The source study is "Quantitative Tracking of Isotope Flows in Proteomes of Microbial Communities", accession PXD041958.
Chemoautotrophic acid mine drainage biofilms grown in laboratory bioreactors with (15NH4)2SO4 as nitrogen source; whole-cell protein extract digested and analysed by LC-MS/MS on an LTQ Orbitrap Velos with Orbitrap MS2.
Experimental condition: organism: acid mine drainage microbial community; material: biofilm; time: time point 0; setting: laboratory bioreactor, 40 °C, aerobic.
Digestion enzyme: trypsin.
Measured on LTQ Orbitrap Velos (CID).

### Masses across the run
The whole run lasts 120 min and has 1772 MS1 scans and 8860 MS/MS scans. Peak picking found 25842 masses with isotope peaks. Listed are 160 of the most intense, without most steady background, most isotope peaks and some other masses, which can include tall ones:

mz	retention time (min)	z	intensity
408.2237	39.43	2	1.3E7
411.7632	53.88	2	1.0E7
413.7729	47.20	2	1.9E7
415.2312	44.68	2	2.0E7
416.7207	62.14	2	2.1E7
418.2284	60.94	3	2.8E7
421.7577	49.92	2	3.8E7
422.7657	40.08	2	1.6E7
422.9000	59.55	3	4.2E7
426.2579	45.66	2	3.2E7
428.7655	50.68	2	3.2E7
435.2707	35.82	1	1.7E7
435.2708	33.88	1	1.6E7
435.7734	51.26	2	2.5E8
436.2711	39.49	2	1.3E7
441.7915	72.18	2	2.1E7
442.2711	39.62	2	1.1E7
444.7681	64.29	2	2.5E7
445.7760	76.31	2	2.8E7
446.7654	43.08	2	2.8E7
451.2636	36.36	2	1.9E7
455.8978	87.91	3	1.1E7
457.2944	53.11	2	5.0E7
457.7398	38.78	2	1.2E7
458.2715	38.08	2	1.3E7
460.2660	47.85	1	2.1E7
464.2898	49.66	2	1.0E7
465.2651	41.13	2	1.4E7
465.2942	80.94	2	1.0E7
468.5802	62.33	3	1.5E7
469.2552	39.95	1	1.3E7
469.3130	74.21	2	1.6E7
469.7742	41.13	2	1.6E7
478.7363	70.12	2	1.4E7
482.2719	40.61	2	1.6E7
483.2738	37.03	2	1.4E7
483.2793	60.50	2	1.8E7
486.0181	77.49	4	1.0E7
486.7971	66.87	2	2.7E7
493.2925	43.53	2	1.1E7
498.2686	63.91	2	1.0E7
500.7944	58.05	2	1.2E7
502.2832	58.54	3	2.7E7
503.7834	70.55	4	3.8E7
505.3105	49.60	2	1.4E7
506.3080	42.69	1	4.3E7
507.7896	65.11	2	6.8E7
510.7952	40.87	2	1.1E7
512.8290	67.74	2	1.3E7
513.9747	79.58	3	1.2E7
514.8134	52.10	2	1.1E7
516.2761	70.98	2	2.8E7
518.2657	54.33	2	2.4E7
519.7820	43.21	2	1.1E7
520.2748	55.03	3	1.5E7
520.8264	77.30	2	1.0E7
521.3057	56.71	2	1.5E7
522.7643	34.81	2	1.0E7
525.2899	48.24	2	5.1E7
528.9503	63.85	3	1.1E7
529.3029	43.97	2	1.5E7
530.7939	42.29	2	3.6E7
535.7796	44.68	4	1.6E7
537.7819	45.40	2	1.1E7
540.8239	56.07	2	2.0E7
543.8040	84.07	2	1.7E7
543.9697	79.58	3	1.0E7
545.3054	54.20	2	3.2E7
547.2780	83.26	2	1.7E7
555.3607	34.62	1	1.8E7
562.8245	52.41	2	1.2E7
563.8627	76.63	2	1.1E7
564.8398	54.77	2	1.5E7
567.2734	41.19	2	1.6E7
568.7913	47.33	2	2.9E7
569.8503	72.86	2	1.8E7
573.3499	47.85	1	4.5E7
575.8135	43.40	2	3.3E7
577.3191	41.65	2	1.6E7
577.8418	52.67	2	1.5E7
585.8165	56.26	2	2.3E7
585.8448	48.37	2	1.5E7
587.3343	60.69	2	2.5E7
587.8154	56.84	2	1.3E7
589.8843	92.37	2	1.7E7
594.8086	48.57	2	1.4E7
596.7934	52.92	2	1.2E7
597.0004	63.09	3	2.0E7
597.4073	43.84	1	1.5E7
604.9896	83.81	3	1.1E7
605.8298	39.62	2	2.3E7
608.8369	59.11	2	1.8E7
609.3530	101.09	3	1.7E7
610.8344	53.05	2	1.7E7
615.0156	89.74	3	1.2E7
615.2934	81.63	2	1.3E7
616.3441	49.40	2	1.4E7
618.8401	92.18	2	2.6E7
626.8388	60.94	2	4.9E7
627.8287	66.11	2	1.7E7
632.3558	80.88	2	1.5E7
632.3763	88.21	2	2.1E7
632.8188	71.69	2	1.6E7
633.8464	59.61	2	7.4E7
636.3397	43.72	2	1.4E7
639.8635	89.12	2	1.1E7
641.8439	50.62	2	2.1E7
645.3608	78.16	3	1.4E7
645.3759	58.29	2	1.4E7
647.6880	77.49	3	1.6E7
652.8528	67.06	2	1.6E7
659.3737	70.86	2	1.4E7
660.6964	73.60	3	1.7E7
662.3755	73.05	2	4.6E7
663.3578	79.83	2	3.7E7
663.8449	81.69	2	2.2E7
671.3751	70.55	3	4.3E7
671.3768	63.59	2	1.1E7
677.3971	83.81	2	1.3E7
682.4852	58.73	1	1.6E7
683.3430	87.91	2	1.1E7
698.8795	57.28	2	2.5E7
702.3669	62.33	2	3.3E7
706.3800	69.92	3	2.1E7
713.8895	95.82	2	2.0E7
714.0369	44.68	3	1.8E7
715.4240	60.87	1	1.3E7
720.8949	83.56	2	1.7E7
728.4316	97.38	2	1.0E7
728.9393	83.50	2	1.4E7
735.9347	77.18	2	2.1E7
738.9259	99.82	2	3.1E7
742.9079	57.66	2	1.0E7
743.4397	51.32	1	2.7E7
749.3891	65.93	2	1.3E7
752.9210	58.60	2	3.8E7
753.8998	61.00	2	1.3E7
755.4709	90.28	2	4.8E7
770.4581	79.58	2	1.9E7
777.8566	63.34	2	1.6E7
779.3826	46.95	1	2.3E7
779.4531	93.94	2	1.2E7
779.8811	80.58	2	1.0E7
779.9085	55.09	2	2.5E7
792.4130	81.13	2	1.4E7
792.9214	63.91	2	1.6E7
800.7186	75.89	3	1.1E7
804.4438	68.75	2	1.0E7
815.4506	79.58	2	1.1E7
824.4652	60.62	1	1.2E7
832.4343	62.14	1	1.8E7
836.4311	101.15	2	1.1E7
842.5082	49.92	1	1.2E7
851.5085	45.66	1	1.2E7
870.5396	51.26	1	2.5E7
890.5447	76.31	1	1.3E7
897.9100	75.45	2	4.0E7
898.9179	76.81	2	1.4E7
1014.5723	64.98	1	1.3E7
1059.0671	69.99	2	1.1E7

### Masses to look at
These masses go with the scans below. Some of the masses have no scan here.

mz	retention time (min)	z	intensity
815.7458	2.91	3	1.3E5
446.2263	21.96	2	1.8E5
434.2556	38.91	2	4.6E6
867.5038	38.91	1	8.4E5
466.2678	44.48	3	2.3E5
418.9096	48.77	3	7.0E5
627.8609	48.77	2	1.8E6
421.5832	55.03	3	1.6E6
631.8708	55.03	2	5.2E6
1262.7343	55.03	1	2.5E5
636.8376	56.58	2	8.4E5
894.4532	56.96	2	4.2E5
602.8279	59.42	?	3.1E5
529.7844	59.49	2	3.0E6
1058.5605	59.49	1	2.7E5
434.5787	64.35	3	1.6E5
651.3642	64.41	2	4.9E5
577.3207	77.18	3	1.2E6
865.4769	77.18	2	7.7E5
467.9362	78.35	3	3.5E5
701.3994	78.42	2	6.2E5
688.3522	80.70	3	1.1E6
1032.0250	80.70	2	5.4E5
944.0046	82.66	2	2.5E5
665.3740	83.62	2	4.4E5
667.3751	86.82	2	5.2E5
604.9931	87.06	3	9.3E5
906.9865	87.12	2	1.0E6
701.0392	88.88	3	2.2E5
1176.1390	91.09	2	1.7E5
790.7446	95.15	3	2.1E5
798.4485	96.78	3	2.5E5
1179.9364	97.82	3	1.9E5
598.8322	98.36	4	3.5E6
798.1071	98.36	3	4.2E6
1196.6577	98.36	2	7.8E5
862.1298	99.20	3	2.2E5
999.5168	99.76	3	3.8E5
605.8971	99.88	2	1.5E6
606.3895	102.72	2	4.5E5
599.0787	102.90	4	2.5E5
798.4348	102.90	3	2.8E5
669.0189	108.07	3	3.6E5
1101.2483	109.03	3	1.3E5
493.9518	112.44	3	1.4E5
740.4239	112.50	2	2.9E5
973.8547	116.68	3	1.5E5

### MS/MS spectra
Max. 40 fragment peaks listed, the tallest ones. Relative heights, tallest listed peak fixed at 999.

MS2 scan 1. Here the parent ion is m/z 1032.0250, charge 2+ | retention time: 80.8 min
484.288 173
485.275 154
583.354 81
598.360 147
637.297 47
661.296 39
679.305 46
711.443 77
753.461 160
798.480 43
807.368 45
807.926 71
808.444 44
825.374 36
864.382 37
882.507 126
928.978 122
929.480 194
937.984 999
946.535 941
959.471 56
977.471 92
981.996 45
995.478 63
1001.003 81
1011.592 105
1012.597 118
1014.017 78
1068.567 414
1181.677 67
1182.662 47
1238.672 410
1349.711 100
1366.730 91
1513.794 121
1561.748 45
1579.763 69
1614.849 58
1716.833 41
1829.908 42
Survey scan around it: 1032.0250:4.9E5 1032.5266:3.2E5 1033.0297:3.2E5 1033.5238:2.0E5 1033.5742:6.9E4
Top candidate: TSPYTFQGLGEEGLVHLSK, 99%
Ions assigned: 484.288 (y4), 583.354 (y5), 637.297 (internal-PYTFQ), 679.305 (b6-H2O), 753.461 (y7), 807.368 (b7-H2O), 807.926 (y15²⁺), 825.374 (b7), 864.382 (b8-H2O), 882.507 (y8), 928.978 (y17-H2O²⁺), 929.480 (y17-NH3²⁺), 937.984 (y17²⁺), 977.471 (b9-H2O), 995.478 (b9), 1068.567 (y10), 1238.672 (y12), 1349.711 (y13-NH3), 1366.730 (y13), 1513.794 (y14), 1561.748 (b15-H2O), 1579.763 (b15), 1614.849 (y15), 1716.833 (b16), 1829.908 (b17)

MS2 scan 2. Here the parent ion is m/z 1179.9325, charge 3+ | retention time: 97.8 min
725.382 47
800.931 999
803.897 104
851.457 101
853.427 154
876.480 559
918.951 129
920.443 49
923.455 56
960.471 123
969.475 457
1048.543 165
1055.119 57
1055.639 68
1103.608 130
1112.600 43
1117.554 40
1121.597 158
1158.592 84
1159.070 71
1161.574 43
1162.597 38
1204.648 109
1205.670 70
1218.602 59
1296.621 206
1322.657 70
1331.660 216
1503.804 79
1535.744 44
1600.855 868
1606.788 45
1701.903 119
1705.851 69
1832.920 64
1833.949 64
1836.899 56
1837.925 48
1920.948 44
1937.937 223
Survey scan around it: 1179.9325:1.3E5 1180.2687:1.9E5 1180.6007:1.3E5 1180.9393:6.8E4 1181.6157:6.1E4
Top candidate: NLHLSDSGVMLEPAAAVMTPPTTTGGIPAFTEALK, 90%
Ions assigned: 800.931 (y16²⁺), 803.897 (b16²⁺), 851.457 (y17²⁺), 853.427 (b17²⁺), 876.480 (y8), 918.951 (b18²⁺), 923.455 (b9), 960.471 (b19-H2O²⁺), 969.475 (b19²⁺), 1103.608 (y11), 1121.597 (y23²⁺), 1159.070 (b23-NH3²⁺), 1204.648 (y12), 1296.621 (b12), 1322.657 (b27-H2O²⁺), 1331.660 (b27²⁺), 1503.804 (y15), 1535.744 (b15), 1600.855 (y16), 1606.788 (b16), 1701.903 (y17), 1705.851 (b17), 1836.899 (b18), 1937.937 (b19)

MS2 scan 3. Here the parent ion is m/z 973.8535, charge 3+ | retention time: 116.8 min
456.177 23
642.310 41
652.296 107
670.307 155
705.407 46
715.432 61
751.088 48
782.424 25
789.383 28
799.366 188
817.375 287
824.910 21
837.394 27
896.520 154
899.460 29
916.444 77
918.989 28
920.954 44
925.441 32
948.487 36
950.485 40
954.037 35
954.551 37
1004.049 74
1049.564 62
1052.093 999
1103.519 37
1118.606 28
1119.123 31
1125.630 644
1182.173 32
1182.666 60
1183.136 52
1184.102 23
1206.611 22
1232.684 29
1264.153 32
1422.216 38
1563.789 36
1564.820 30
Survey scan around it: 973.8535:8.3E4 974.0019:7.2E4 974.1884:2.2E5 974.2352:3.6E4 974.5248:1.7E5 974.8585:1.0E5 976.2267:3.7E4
Top candidate: YYETLFPVDPATLPPVLSEIRETLR, 90%
Ions assigned: 456.177 (b3), 642.310 (a5), 652.296 (b5-H2O), 670.307 (b5), 705.407 (y12²⁺), 789.383 (a6), 799.366 (b6-H2O), 817.375 (b6), 896.520 (y16²⁺), 954.037 (y17²⁺), 1052.093 (y19²⁺), 1125.630 (y20²⁺), 1182.173 (y21²⁺), 1182.666 (y21²⁺+i), 1232.684 (y22²⁺)

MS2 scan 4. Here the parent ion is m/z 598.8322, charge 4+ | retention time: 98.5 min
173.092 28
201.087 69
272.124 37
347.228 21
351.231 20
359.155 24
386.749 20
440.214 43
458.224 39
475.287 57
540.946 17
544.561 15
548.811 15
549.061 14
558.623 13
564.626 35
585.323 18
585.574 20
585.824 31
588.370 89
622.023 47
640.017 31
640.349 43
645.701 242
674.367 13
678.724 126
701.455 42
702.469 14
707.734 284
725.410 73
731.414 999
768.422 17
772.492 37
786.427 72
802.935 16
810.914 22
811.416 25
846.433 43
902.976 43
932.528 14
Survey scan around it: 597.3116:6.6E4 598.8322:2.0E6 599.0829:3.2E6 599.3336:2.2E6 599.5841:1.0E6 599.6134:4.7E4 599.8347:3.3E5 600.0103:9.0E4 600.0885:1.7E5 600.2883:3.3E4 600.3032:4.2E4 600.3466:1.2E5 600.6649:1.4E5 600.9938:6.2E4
Top candidate: AQ(+0.98)ASVAPTDHSLKEAIALIQSLK, 90%
Ions assigned: 173.092 (a2), 201.087 (b2), 272.124 (b3), 347.228 (y3), 351.231 (y6²⁺), 359.155 (b4), 386.749 (y7²⁺), 440.214 (b5-H2O), 458.224 (b5), 475.287 (y4), 540.946 (b16³⁺), 548.811 (y21⁴⁺), 549.061 (y21⁴⁺+i), 564.626 (b17³⁺), 588.370 (y5), 622.023 (y17³⁺), 640.017 (b19³⁺), 640.349 (b19³⁺+i), 645.701 (y18³⁺), 678.724 (y19³⁺), 701.455 (y6), 707.734 (y20³⁺), 731.414 (y21³⁺), 772.492 (y7), 810.914 (b16²⁺), 811.416 (b16²⁺+i), 846.433 (b17²⁺), 902.976 (b18²⁺), 932.528 (y17²⁺)

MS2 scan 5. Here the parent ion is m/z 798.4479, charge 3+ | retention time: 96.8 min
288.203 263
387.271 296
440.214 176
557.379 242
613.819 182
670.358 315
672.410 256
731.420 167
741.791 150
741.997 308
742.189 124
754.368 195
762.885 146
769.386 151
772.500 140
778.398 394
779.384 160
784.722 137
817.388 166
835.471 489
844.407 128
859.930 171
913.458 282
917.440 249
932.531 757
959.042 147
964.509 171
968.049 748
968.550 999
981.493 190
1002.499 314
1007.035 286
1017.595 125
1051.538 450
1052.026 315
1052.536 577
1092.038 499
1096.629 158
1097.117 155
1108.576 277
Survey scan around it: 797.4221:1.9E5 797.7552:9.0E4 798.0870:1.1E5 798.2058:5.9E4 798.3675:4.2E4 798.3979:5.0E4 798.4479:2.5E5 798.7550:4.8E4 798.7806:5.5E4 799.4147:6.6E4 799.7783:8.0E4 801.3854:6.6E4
Top candidate: AQASVAPTDHSLKEAIALIQSLK via the M+2 peak, 80%
Ions assigned: 440.214 (b5-NH3), 731.420 (y21³⁺), 772.500 (y7), 932.531 (y17²⁺), 959.042 (b19²⁺), 968.049 (y18²⁺), 968.550 (y18²⁺+i), 1017.595 (y19²⁺), 1096.629 (y21²⁺)

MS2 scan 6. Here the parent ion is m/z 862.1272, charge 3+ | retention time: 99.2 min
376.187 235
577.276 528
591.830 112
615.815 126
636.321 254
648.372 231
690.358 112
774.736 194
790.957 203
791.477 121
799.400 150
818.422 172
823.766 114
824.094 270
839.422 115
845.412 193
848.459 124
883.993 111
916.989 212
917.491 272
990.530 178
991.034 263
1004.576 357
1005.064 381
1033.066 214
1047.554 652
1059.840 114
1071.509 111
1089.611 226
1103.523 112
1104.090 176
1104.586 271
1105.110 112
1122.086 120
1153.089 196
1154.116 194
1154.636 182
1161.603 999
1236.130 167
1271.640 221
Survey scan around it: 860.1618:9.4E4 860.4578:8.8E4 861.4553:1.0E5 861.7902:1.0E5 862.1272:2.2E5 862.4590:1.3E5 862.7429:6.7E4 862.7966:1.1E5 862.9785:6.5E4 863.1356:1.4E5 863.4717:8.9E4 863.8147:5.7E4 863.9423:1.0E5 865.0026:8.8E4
Top candidate: IREYLPVELSLPAVGQ(+0.98)GALGLECR, 60%
Ions assigned: 577.276 (y5), 591.830 (b10-H2O²⁺), 636.321 (y13²⁺), 648.372 (b11-H2O²⁺), 690.358 (y6), 790.957 (b14²⁺), 818.422 (y8), 883.993 (b16²⁺), 1004.576 (b19²⁺), 1033.066 (b20²⁺), 1089.611 (b21²⁺), 1154.116 (b22²⁺), 1236.130 (y23²⁺), 1271.640 (y13)

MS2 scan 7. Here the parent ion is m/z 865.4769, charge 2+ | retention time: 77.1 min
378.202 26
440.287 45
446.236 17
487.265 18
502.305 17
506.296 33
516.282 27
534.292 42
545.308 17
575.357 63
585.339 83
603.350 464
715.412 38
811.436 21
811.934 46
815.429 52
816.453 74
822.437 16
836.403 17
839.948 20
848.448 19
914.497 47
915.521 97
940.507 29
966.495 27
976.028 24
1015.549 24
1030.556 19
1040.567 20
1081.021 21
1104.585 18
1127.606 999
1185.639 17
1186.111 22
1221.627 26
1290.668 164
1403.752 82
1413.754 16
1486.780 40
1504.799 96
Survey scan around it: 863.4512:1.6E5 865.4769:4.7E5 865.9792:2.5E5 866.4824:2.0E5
Top candidate: PKTLYPDVTGLVEAAR, 99%
Ions assigned: 378.202 (internal-TLY), 440.287 (b4), 446.236 (y4), 506.296 (internal-KTLY), 545.308 (y5), 575.357 (a5), 585.339 (b5-H2O), 603.350 (b5), 715.412 (y7), 815.429 (b7), 816.453 (y8), 914.497 (b8), 915.521 (y9), 1015.549 (b9), 1030.556 (y10), 1127.606 (y11), 1185.639 (b11), 1290.668 (y12), 1403.752 (y13), 1413.754 (b13), 1486.780 (y14-H2O), 1504.799 (y14)

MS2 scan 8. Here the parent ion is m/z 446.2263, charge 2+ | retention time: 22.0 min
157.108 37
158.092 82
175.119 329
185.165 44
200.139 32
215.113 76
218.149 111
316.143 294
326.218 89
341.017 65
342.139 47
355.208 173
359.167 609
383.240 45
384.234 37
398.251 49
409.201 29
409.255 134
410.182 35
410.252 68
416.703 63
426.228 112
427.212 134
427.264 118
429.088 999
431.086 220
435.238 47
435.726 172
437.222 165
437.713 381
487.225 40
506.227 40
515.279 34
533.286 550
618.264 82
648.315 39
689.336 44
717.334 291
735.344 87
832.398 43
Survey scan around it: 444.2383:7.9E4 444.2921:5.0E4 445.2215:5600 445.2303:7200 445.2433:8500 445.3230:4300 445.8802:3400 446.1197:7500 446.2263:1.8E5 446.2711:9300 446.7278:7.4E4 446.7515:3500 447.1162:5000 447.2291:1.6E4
Top candidate: RSDQMVR, 99%
Ions assigned: 157.108 (y1-H2O), 158.092 (y1-NH3), 175.119 (y1), 316.143 (y5-NH3²⁺), 342.139 (b3-NH3), 359.167 (b3), 437.222 (parent-H2O²⁺), 437.713 (parent-NH3²⁺), 487.225 (b4), 515.279 (y4-H2O), 533.286 (y4), 618.264 (b5), 648.315 (y5), 689.336 (a6), 717.334 (b6), 735.344 (y6)

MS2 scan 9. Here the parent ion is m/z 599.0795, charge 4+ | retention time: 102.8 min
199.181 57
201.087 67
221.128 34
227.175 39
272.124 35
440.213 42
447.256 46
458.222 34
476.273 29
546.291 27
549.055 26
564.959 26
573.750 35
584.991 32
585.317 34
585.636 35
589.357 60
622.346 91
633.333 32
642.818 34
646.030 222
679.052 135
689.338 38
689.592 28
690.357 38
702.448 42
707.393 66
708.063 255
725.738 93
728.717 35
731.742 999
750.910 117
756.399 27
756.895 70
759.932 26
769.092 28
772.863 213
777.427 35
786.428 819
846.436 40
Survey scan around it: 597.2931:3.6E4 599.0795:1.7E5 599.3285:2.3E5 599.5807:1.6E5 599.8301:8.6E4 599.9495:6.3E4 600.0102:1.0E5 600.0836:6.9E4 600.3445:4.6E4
Compared with scan 4, this peptide measures about 0.99 Da heavier. The peaks in common include that scan's b2, b3, b5 and b17²⁺. Shifted by that mass, divided by the ion's charge: scan 4's y4 to 476.273, y5 to 589.357, y6 to 702.448, y17³⁺ to 622.346, y18³⁺ to 646.030.
Top candidate: AQ(+0.98)ASVAPTDHSLKEAIALIQ(+0.98)SLK, 85%
Ions assigned: 199.181 (internal-LI-CO), 201.087 (b2), 227.175 (internal-LI), 272.124 (b3), 440.213 (b5-H2O), 458.222 (b5), 476.273 (y4), 549.055 (y21⁴⁺), 589.357 (y5), 622.346 (y17³⁺), 646.030 (y18³⁺), 679.052 (y19³⁺), 702.448 (y6), 708.063 (y20³⁺), 731.742 (y21³⁺), 846.436 (b17²⁺)

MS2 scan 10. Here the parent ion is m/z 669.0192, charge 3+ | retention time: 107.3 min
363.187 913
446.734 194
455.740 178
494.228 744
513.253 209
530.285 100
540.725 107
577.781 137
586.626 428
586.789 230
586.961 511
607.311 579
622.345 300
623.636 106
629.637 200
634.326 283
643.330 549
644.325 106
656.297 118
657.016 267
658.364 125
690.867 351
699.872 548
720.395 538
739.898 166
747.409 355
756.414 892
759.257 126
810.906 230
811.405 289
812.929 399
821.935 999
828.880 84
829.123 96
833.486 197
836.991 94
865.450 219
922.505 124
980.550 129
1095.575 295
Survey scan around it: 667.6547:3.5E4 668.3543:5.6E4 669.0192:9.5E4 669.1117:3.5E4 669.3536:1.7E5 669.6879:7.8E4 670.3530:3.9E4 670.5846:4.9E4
Top candidate: none found

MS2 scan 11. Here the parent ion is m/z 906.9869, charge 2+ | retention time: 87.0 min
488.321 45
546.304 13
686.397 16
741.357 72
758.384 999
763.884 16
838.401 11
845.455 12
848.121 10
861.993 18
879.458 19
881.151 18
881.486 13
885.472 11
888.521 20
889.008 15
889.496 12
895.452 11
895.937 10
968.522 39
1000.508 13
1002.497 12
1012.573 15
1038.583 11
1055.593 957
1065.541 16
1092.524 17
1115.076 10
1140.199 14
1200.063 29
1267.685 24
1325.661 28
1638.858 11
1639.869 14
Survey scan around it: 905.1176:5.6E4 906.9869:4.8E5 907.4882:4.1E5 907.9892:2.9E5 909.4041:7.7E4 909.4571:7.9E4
Top candidate: REFLPDPIPMETVLR, 90%
Ions assigned: 488.321 (y4), 546.304 (b4), 741.357 (b6-NH3), 758.384 (b6), 845.455 (y7), 968.522 (b8), 1055.593 (y9), 1325.661 (b11), 1638.858 (b14), 1639.869 (b14+i)

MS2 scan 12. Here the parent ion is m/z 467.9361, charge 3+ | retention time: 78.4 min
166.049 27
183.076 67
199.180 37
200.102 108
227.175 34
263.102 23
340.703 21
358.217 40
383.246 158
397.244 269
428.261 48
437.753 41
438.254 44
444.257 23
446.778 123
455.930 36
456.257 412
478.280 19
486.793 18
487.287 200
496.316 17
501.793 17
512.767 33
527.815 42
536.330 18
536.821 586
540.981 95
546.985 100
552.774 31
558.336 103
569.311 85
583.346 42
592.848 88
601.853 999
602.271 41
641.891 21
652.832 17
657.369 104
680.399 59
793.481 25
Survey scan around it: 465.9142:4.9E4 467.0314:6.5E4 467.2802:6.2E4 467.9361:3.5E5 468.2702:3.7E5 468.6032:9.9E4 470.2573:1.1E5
Top candidate: AQSLSALLKDVEK, 85%
Ions assigned: 183.076 (b2-NH3), 200.102 (b2), 444.257 (y12³⁺), 501.793 (y9²⁺), 558.336 (y10²⁺), 592.848 (y11-H2O²⁺), 601.853 (y11²⁺), 657.369 (y12-NH3²⁺)

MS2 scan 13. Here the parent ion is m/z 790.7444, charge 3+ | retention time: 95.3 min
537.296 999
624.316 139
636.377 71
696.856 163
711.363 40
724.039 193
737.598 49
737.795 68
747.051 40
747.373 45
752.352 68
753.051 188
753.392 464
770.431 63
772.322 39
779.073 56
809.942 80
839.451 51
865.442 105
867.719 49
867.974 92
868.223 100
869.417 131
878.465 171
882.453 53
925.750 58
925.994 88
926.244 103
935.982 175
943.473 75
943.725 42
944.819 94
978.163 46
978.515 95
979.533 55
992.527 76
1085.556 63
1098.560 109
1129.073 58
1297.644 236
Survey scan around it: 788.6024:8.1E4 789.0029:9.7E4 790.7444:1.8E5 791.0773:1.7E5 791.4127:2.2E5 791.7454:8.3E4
Top candidate: ISGEIDHILGFDPAAQIFRDR, 99%
Ions assigned: 537.296 (y9²⁺), 696.856 (y12²⁺), 724.039 (y19³⁺), 752.352 (b7), 753.051 (y20³⁺), 753.392 (y13²⁺), 809.942 (y14²⁺), 865.442 (b8), 878.465 (y15²⁺), 935.982 (y16²⁺), 992.527 (y17²⁺), 1085.556 (y19²⁺), 1098.560 (b20²⁺), 1129.073 (y20²⁺), 1297.644 (b12)

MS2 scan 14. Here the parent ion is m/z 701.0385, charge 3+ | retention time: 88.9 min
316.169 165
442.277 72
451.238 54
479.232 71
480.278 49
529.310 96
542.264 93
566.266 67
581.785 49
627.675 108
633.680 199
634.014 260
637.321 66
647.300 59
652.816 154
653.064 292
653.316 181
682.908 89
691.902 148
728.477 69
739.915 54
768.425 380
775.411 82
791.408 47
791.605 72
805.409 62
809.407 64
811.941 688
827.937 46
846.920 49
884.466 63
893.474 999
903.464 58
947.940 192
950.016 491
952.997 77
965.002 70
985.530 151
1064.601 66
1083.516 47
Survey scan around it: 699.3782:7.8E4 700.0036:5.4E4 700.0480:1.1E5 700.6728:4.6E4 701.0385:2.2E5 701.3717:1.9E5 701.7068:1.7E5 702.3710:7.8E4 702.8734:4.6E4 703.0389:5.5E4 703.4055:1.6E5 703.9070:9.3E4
Top candidate: MAIYSGDDLLTHPILSIGGK, 90%
Ions assigned: 316.169 (b3), 451.238 (a4), 479.232 (b4), 566.266 (b5), 633.680 (y18³⁺), 634.014 (y18³⁺+i), 739.915 (y14²⁺), 768.425 (y15²⁺), 811.941 (y16²⁺), 884.466 (y17-H2O²⁺), 893.474 (y17²⁺), 950.016 (y18²⁺), 985.530 (y19²⁺)

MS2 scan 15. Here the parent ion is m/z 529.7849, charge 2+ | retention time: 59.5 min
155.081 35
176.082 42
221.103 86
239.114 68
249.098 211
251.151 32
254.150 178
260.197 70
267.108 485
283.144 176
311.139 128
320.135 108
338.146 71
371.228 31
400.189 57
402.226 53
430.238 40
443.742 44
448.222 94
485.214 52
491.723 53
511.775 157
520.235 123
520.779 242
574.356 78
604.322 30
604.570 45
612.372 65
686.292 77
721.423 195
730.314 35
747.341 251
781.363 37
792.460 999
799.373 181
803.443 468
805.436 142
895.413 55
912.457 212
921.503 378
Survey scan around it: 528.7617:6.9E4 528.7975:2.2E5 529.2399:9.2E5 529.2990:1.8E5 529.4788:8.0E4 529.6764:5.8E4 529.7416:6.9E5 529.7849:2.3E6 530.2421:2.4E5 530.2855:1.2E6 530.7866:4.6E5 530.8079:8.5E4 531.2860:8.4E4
Top candidate: HEAFSNLLK, 99%
Ions assigned: 239.114 (a2), 249.098 (b2-H2O), 260.197 (y2), 267.108 (b2), 320.135 (b3-H2O), 338.146 (b3), 400.189 (b7²⁺), 448.222 (b8-NH3²⁺), 485.214 (b4), 520.779 (parent-H2O²⁺), 574.356 (y5), 686.292 (b6), 721.423 (y6), 781.363 (b7-H2O), 792.460 (y7), 799.373 (b7), 912.457 (b8), 921.503 (y8)

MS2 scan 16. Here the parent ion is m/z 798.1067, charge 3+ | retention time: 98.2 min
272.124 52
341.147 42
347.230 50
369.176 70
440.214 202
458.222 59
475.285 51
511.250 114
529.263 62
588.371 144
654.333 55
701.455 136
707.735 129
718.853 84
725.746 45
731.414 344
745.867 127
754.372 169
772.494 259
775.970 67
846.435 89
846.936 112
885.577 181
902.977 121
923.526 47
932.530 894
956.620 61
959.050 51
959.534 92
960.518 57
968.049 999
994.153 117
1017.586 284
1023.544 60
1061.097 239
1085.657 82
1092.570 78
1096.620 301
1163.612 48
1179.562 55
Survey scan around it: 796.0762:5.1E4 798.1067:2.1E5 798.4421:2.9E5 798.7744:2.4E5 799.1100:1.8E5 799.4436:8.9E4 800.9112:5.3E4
Same neutral mass as scan 4, in a different charge state and at about the same time. Shared peaks include scan 4's y3, y4, y5, y6, y7, y17²⁺, y20³⁺ and y21³⁺.
Top candidate: AQ(+0.98)ASVAPTDHSLKEAIALIQSLK, 98%
Ions assigned: 272.124 (b3), 341.147 (b4-H2O), 347.230 (y3), 440.214 (b5-H2O), 458.222 (b5), 475.285 (y4), 511.250 (b6-H2O), 529.263 (b6), 588.371 (y5), 654.333 (b13²⁺), 701.455 (y6), 707.735 (y20³⁺), 718.853 (b14²⁺), 731.414 (y21³⁺), 745.867 (b15-NH3²⁺), 754.372 (b15²⁺), 772.494 (y7), 775.970 (y14²⁺), 846.435 (b17²⁺), 846.936 (b17²⁺+i), 885.577 (y8), 902.977 (b18²⁺), 923.526 (y17-H2O²⁺), 932.530 (y17²⁺), 956.620 (y9), 959.050 (y18-H2O²⁺), 968.049 (y18²⁺), 1017.586 (y19²⁺), 1023.544 (b20²⁺), 1061.097 (y20²⁺), 1085.657 (y10), 1096.620 (y21²⁺), 1179.562 (b12)

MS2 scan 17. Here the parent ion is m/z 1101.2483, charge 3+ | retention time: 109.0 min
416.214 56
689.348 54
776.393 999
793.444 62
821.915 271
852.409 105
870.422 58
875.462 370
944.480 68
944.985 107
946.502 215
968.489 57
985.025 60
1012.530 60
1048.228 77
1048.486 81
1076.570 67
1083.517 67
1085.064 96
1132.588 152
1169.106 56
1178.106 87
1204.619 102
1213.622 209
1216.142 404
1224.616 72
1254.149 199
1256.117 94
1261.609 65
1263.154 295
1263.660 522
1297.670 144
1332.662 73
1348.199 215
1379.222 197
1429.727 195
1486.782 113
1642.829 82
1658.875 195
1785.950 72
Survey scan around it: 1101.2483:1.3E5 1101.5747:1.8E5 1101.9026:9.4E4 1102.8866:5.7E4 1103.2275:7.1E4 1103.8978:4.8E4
Top candidate: SEILYTYPVGALHTIPNVAQ(+0.98)WAVPVFEER via the M+1 peak, 90%
Ions assigned: 689.348 (b6-H2O), 776.393 (y6), 821.915 (y14²⁺), 852.409 (b7-H2O), 870.422 (b7), 875.462 (y7), 946.502 (y8), 985.025 (b18²⁺), 1085.064 (b20²⁺), 1132.588 (y9), 1169.106 (b21-H2O²⁺), 1178.106 (b21²⁺), 1204.619 (b22-H2O²⁺), 1213.622 (b22²⁺), 1216.142 (y22²⁺), 1254.149 (b23-H2O²⁺), 1261.609 (y10), 1263.154 (b23²⁺), 1263.660 (b23²⁺+i), 1297.670 (y23²⁺), 1332.662 (y11), 1348.199 (y24²⁺), 1429.727 (y25²⁺), 1642.829 (y14), 1658.875 (b15)

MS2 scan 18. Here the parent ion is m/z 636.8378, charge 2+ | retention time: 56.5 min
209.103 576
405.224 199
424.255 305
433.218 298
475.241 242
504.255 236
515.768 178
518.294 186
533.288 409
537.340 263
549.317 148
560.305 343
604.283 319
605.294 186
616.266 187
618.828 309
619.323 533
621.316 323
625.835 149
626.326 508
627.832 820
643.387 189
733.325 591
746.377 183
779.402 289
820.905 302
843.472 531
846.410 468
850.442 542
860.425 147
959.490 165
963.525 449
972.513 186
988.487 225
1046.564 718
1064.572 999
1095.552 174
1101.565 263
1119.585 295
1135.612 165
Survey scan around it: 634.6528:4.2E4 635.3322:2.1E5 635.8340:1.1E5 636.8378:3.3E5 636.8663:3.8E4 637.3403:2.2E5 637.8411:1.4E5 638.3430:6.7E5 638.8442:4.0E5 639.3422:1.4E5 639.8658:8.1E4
Top candidate: HATIATENFIR, 99%
Ions assigned: 209.103 (b2), 405.224 (b4-H2O), 549.317 (y4), 627.832 (parent-H2O²⁺), 779.402 (y6), 850.442 (y7), 963.525 (y8), 1046.564 (y9-H2O), 1064.572 (y9), 1135.612 (y10)

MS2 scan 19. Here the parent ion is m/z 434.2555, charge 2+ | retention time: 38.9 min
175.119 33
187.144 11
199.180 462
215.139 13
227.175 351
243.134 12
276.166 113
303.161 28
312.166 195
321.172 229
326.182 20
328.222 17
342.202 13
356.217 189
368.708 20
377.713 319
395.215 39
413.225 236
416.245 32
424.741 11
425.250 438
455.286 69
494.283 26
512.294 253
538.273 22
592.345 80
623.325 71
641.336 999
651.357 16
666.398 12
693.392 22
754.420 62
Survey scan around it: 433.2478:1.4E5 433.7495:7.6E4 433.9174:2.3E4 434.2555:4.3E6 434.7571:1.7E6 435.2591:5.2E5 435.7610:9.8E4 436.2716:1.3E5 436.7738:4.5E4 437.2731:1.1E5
Top candidate: ILEVHTR, 99%
Ions assigned: 175.119 (y1), 199.180 (a2), 215.139 (internal-LE-CO), 227.175 (b2), 243.134 (internal-LE), 276.166 (y2), 312.166 (y5-H2O²⁺), 321.172 (y5²⁺), 328.222 (a3), 342.202 (internal-LEV), 356.217 (b3), 368.708 (y6-H2O²⁺), 377.713 (y6²⁺), 395.215 (y3-H2O), 413.225 (y3), 425.250 (parent-H2O²⁺), 455.286 (b4), 494.283 (y4-H2O), 512.294 (y4), 592.345 (b5), 623.325 (y5-H2O), 641.336 (y5), 693.392 (b6), 754.420 (y6)

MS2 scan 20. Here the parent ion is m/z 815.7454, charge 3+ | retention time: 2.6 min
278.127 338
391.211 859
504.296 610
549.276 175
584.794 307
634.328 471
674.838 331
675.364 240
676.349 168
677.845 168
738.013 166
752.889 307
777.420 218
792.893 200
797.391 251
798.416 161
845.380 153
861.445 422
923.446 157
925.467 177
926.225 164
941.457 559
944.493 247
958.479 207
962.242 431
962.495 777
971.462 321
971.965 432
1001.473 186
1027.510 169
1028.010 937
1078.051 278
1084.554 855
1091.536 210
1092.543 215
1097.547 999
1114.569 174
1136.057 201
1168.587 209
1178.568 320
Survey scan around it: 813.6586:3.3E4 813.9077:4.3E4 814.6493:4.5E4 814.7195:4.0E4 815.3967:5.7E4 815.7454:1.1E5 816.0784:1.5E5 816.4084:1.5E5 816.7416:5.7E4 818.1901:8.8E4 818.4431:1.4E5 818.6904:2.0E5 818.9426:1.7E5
Top candidate: ASNPQ(+0.98)ETVIGVAVSETDELLLCR, 50% or ASN(+0.98)PQETVIGVAVSETDELLLCR, 35%
Too few site-determining ions to place the modification firmly.
Ions assigned (first sequence): 278.127 (y2), 391.211 (y3), 504.296 (y4), 674.838 (y12²⁺), 752.889 (y14²⁺), 861.445 (y7), 923.446 (b9-H2O), 941.457 (b9), 944.493 (y8-H2O), 962.495 (y8), 1078.051 (y20-H2O²⁺), 1091.536 (y9), 1092.543 (y9+i), 1097.547 (b11), 1168.587 (b12), 1178.568 (y10)

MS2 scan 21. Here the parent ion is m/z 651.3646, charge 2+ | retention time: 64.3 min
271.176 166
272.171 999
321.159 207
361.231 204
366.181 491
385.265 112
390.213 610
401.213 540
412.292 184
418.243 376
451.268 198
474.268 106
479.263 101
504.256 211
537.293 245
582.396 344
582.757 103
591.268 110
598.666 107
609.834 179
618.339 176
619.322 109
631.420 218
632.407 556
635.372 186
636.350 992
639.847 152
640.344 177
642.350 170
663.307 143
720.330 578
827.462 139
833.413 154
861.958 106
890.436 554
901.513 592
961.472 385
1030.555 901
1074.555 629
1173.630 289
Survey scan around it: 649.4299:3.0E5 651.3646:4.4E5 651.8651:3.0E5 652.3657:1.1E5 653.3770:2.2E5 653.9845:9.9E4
Top candidate: KVLAGLGFDQ(+0.98)PR, 99%
Ions assigned: 272.171 (y2), 401.213 (y3), 412.292 (b4), 582.396 (b6), 663.307 (y5), 720.330 (y6), 833.413 (y7), 890.436 (y8), 901.513 (b9), 961.472 (y9), 1030.555 (b10), 1074.555 (y10), 1173.630 (y11)

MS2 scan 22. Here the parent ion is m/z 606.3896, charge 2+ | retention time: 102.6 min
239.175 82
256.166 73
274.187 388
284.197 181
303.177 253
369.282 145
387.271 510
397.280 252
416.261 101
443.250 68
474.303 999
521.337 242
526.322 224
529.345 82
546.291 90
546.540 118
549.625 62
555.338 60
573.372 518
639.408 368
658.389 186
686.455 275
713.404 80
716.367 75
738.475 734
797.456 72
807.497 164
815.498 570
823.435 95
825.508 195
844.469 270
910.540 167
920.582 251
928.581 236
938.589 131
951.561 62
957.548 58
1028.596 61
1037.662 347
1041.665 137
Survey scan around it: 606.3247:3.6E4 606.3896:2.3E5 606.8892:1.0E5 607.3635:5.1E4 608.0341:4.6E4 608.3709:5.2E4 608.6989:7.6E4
Top candidate: VALIQ(+0.98)LVSLVR, 99%
Ions assigned: 274.187 (y2), 284.197 (b3), 387.271 (y3), 397.280 (b4), 474.303 (y4), 521.337 (y9²⁺), 526.322 (b5), 573.372 (y5), 639.408 (b6), 686.455 (y6), 738.475 (b7), 807.497 (b8-H2O), 815.498 (y7), 825.508 (b8), 920.582 (b9-H2O), 928.581 (y8), 938.589 (b9), 1037.662 (b10), 1041.665 (y9)

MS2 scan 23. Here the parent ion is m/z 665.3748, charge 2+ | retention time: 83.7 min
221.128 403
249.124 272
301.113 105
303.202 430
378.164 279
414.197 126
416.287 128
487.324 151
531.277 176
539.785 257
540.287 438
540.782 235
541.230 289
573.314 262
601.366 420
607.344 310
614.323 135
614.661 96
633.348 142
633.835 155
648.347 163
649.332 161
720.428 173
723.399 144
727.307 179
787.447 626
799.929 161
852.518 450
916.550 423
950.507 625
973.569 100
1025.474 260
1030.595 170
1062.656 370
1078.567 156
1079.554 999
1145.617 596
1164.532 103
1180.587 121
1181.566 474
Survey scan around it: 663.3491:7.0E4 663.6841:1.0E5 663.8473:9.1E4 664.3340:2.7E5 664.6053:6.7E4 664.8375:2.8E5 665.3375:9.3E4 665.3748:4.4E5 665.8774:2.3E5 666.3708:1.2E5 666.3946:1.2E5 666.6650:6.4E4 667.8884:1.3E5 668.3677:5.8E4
Top candidate: AIDGGPVIFELAK, 99%
Ions assigned: 414.197 (b5), 573.314 (y11²⁺), 607.344 (y5), 720.428 (y6), 723.399 (b8), 916.550 (y8), 973.569 (y9), 1030.595 (y10), 1145.617 (y11)

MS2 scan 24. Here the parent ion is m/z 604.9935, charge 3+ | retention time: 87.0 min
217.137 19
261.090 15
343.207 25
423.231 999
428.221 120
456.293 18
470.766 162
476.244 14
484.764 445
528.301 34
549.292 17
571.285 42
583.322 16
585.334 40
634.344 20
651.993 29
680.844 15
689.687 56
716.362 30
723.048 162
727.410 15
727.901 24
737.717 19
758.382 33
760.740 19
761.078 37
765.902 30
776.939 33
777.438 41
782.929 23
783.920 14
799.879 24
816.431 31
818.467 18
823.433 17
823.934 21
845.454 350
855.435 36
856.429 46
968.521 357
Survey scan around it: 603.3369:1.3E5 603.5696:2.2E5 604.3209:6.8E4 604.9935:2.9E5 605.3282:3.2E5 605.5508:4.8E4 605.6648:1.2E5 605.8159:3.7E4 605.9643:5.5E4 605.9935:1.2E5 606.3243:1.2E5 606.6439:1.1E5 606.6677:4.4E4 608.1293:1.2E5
The same neutral mass as scan 11, at another charge and at about the same time. Shared peaks include that scan's b6, b8 and y7.
Top candidate: REFLPDPIPMETVLR, 90%
Ions assigned: 261.090 (internal-ME), 423.231 (y7²⁺), 428.221 (b7²⁺), 470.766 (y8-H2O²⁺), 484.764 (b8²⁺), 528.301 (y9²⁺), 634.344 (y11²⁺), 758.382 (b6), 845.454 (y7), 855.435 (b7), 968.521 (b8)

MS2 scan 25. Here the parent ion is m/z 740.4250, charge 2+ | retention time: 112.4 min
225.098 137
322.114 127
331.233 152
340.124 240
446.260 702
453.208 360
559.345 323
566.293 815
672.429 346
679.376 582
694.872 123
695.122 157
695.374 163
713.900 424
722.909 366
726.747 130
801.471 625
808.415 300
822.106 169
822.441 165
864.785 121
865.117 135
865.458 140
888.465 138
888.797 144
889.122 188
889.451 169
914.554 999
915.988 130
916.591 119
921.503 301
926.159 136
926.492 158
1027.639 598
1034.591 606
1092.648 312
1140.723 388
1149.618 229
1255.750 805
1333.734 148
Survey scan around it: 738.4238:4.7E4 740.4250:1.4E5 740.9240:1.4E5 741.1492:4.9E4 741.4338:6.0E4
Top candidate: SHDLLLELLDLAK, 99%
Ions assigned: 225.098 (b2), 322.114 (b3-H2O), 331.233 (y3), 340.124 (b3), 446.260 (y4), 453.208 (b4), 559.345 (y5), 566.293 (b5), 672.429 (y6), 679.376 (b6), 801.471 (y7), 808.415 (b7), 914.554 (y8), 921.503 (b8), 1027.639 (y9), 1034.591 (b9), 1140.723 (y10), 1149.618 (b10), 1255.750 (y11), 1333.734 (b12)

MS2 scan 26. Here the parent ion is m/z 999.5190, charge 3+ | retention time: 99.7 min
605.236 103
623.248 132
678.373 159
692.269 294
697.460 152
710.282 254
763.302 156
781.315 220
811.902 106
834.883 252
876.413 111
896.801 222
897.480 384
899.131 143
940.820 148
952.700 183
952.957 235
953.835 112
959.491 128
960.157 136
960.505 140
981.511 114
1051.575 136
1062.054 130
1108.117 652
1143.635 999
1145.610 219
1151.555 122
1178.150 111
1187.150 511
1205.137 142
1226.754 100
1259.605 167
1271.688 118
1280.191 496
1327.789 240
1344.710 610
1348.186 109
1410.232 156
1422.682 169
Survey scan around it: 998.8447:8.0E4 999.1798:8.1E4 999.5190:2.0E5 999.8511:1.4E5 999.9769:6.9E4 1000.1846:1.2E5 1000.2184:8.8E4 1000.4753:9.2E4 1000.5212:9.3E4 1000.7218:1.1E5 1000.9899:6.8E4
Top candidate: KLTALGISIDTLTPEQEKYLASWEMGT via the M+1 peak, 90%
Ions assigned: 605.236 (y5-H2O), 623.248 (y5), 692.269 (y6-H2O), 697.460 (b7), 710.282 (y6), 763.302 (y7-H2O), 781.315 (y7), 834.883 (y14²⁺), 897.480 (b17-NH3²⁺), 1051.575 (b19²⁺), 1108.117 (b20²⁺), 1143.635 (b21²⁺), 1178.150 (b22-H2O²⁺), 1187.150 (b22²⁺), 1271.688 (b23-NH3²⁺), 1280.191 (b23²⁺), 1327.789 (b13), 1344.710 (b24²⁺), 1410.232 (b25²⁺)

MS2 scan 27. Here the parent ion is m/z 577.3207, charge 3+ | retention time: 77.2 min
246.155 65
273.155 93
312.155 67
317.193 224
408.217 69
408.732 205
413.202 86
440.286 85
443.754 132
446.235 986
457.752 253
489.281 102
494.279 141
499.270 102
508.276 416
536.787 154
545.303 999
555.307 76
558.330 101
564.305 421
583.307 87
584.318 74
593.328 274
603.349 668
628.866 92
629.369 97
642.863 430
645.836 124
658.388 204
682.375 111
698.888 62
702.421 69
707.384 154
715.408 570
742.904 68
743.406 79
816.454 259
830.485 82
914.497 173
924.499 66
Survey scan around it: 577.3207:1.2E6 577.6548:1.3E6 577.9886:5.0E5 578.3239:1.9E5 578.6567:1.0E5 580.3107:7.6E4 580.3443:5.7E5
Same neutral mass as scan 7, in a different charge state and at about the same time. Shared peaks include that scan's b4, b5, b8, y4, y5, y7 and y8.
Top candidate: PKTLYPDVTGLVEAAR, 99%
Ions assigned: 246.155 (y2), 273.155 (y5²⁺), 312.155 (internal-PDV), 317.193 (y3), 408.217 (b7²⁺), 408.732 (y8²⁺), 413.202 (internal-PDVT), 440.286 (b4), 446.235 (y4), 457.752 (b8²⁺), 499.270 (b9-H2O²⁺), 508.276 (b9²⁺), 536.787 (b10²⁺), 545.303 (y5), 564.305 (y11²⁺), 583.307 (internal-PDVTGL), 584.318 (b11-H2O²⁺), 593.328 (b11²⁺), 603.349 (b5), 642.863 (b12²⁺), 645.836 (y12²⁺), 658.388 (y6), 707.384 (b13²⁺), 715.408 (y7), 742.904 (b14²⁺), 743.406 (b14²⁺+i), 816.454 (y8), 914.497 (b8)

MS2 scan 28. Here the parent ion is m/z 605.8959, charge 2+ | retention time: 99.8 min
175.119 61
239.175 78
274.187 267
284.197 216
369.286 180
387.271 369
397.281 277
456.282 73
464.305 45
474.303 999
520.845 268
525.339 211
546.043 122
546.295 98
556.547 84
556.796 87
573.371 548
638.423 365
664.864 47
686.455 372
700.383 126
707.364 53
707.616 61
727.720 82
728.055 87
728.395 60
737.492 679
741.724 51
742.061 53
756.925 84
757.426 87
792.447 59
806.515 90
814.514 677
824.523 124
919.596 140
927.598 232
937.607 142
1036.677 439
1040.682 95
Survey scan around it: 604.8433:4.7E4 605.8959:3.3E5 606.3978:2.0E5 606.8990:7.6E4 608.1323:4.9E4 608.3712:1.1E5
Against scan 22, this peptide measures about 0.99 Da lighter. Recurring here: scan 22's b3, b4, y2, y3, y4, y5 and y6. Shifted by that mass: that scan's b5 to 525.339, b6 to 638.423, b7 to 737.492, b8 to 824.523, b9 to 937.607.
Top candidate: VALIQLVSLVR, 99%
Ions assigned: 175.119 (y1), 274.187 (y2), 284.197 (b3), 369.286 (a4), 387.271 (y3), 397.281 (b4), 464.305 (y8²⁺), 474.303 (y4), 520.845 (y9²⁺), 525.339 (b5), 573.371 (y5), 638.423 (b6), 686.455 (y6), 737.492 (b7), 806.515 (b8-H2O), 814.514 (y7), 824.523 (b8), 919.596 (b9-H2O), 927.598 (y8), 937.607 (b9), 1036.677 (b10), 1040.682 (y9)

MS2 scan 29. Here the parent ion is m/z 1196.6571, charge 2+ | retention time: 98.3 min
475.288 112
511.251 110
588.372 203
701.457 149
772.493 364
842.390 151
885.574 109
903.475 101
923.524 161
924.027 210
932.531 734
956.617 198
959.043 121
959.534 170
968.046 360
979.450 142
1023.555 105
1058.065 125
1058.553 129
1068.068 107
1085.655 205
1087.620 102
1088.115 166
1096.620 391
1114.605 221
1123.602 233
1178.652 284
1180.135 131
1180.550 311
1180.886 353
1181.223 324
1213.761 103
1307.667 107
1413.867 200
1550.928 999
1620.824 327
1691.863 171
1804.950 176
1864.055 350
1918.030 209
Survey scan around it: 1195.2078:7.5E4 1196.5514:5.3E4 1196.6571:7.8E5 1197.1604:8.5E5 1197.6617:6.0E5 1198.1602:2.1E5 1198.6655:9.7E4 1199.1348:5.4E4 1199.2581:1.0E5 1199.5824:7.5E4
The same neutral mass as scan 4, at another charge and at about the same time. Shared peaks include scan 4's y4, y5, y6, y7 and y17²⁺.
Top candidate: AQ(+0.98)ASVAPTDHSLKEAIALIQSLK, 98%
Ions assigned: 475.288 (y4), 511.251 (b6-H2O), 588.372 (y5), 701.457 (y6), 772.493 (y7), 842.390 (b9), 885.574 (y8), 923.524 (y17-H2O²⁺), 924.027 (y17-H2O²⁺+i), 932.531 (y17²⁺), 956.617 (y9), 959.043 (y18-H2O²⁺), 968.046 (y18²⁺), 979.450 (b10), 1023.555 (b20²⁺), 1058.065 (b21-H2O²⁺), 1058.553 (b21-NH3²⁺), 1085.655 (y10), 1087.620 (y21-H2O²⁺), 1088.115 (y21-NH3²⁺), 1096.620 (y21²⁺), 1114.605 (b22-H2O²⁺), 1123.602 (b22²⁺), 1213.761 (y11), 1307.667 (b13), 1413.867 (y13), 1550.928 (y14), 1620.824 (b16), 1691.863 (b17), 1804.950 (b18), 1864.055 (y17), 1918.030 (b19)

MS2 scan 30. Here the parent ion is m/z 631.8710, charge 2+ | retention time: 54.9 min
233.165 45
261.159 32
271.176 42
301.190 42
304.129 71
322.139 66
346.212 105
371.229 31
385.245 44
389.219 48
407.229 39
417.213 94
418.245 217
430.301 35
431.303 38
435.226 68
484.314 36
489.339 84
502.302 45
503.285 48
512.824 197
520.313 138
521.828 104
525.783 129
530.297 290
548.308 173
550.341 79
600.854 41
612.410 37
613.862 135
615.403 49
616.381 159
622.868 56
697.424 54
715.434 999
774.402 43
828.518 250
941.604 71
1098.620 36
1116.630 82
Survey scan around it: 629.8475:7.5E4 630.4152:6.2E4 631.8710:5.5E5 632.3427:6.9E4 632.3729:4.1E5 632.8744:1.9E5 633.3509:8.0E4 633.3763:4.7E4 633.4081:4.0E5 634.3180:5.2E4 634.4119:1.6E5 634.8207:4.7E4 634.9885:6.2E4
Top candidate: YGTLLPEKTIK, 99%
Ions assigned: 304.129 (b3-H2O), 322.139 (b3), 385.245 (internal-GTLL), 407.229 (a4), 417.213 (b4-H2O), 435.226 (b4), 489.339 (y4), 512.824 (y9-H2O²⁺), 520.313 (a5), 521.828 (y9²⁺), 530.297 (b5-H2O), 548.308 (b5), 550.341 (y10²⁺), 622.868 (parent-H2O²⁺), 697.424 (y6-H2O), 715.434 (y6), 774.402 (b7), 828.518 (y7), 941.604 (y8), 1098.620 (b10-H2O), 1116.630 (b10)

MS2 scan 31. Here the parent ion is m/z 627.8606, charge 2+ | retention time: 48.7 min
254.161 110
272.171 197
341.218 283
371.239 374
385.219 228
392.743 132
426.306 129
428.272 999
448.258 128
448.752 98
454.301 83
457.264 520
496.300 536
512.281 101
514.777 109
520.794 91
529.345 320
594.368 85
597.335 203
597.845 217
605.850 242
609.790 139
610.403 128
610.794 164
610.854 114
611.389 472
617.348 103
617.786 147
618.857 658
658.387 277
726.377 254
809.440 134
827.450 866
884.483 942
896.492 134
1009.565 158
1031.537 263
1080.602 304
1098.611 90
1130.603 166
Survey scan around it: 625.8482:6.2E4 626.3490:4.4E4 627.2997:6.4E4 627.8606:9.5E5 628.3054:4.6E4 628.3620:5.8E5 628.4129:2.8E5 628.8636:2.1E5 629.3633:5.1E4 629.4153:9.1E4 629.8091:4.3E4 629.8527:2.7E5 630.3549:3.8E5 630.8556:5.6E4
Top candidate: LTRPEEVALAR, 95%
Ions assigned: 371.239 (b3), 512.281 (y9-NH3²⁺), 520.794 (y9²⁺), 529.345 (y5), 597.335 (b5), 618.857 (parent-H2O²⁺), 658.387 (y6), 726.377 (b6), 884.483 (y8), 1009.565 (b9), 1080.602 (b10)

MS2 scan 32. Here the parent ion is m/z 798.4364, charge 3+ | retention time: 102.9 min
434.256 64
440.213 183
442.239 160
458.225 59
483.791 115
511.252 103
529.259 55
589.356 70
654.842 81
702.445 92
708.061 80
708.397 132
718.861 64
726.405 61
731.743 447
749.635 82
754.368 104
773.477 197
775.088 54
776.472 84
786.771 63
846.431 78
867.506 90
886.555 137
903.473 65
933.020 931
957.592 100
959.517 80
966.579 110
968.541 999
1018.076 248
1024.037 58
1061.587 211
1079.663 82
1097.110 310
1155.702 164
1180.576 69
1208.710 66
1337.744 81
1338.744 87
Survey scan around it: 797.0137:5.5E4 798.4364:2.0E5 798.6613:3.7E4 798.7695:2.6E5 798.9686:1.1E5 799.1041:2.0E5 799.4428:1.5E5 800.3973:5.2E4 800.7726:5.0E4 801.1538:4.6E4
Same neutral mass as scan 9, at another charge and at about the same time. Shared peaks include scan 9's b5, b17²⁺, y5, y6, y20³⁺ and y21³⁺.
Top candidate: AQ(+0.98)ASVAPTDHSLKEAIALIQ(+0.98)SLK, 98%
Ions assigned: 440.213 (b5-H2O), 458.225 (b5), 511.252 (b6-H2O), 529.259 (b6), 589.356 (y5), 702.445 (y6), 708.061 (y20³⁺), 708.397 (y20³⁺+i), 718.861 (b14²⁺), 731.743 (y21³⁺), 754.368 (b15²⁺), 773.477 (y7), 846.431 (b17²⁺), 886.555 (y8), 933.020 (y17²⁺), 957.592 (y9), 959.517 (b19²⁺), 968.541 (y18²⁺), 1018.076 (y19²⁺), 1024.037 (b20²⁺), 1061.587 (y20²⁺), 1097.110 (y21²⁺)

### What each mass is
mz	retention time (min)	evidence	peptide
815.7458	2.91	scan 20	ASNPQ(+0.98)ETVIGVAVSETDELLLCR (site uncertain)
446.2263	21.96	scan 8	RSDQMVR
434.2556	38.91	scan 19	ILEVHTR
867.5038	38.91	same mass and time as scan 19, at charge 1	ILEVHTR
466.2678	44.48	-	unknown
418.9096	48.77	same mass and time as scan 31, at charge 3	LTRPEEVALAR
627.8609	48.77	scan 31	LTRPEEVALAR
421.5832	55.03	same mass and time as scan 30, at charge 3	YGTLLPEKTIK
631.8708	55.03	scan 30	YGTLLPEKTIK
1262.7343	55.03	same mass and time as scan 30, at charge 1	YGTLLPEKTIK
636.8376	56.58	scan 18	HATIATENFIR
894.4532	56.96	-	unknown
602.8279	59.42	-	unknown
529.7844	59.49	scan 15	HEAFSNLLK
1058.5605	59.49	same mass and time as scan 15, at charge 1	HEAFSNLLK
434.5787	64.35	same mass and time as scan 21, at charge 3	KVLAGLGFDQ(+0.98)PR
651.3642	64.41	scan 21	KVLAGLGFDQ(+0.98)PR
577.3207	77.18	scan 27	PKTLYPDVTGLVEAAR
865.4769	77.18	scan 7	PKTLYPDVTGLVEAAR
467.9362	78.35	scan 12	AQSLSALLKDVEK
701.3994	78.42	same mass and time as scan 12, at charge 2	AQSLSALLKDVEK
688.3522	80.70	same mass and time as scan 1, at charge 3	TSPYTFQGLGEEGLVHLSK
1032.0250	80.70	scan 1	TSPYTFQGLGEEGLVHLSK
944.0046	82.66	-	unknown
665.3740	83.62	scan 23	AIDGGPVIFELAK
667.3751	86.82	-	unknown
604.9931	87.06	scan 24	REFLPDPIPMETVLR
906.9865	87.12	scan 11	REFLPDPIPMETVLR
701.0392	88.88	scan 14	MAIYSGDDLLTHPILSIGGK
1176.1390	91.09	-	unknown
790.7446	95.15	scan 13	ISGEIDHILGFDPAAQIFRDR
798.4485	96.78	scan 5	AQASVAPTDHSLKEAIALIQSLK via the M+2 peak (uncertain)
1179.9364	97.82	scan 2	NLHLSDSGVMLEPAAAVMTPPTTTGGIPAFTEALK
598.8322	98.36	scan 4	AQ(+0.98)ASVAPTDHSLKEAIALIQSLK
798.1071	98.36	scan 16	AQ(+0.98)ASVAPTDHSLKEAIALIQSLK
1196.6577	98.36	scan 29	AQ(+0.98)ASVAPTDHSLKEAIALIQSLK
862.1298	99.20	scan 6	IREYLPVELSLPAVGQ(+0.98)GALGLECR (uncertain)
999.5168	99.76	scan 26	KLTALGISIDTLTPEQEKYLASWEMGT via the M+1 peak
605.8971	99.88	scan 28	VALIQLVSLVR
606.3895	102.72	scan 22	VALIQ(+0.98)LVSLVR
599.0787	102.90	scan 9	AQ(+0.98)ASVAPTDHSLKEAIALIQ(+0.98)SLK
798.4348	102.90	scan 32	AQ(+0.98)ASVAPTDHSLKEAIALIQ(+0.98)SLK
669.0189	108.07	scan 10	unknown
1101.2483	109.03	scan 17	SEILYTYPVGALHTIPNVAQ(+0.98)WAVPVFEER via the M+1 peak
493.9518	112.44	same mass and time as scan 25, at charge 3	SHDLLLELLDLAK
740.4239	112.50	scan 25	SHDLLLELLDLAK
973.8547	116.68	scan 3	YYETLFPVDPATLPPVLSEIRETLR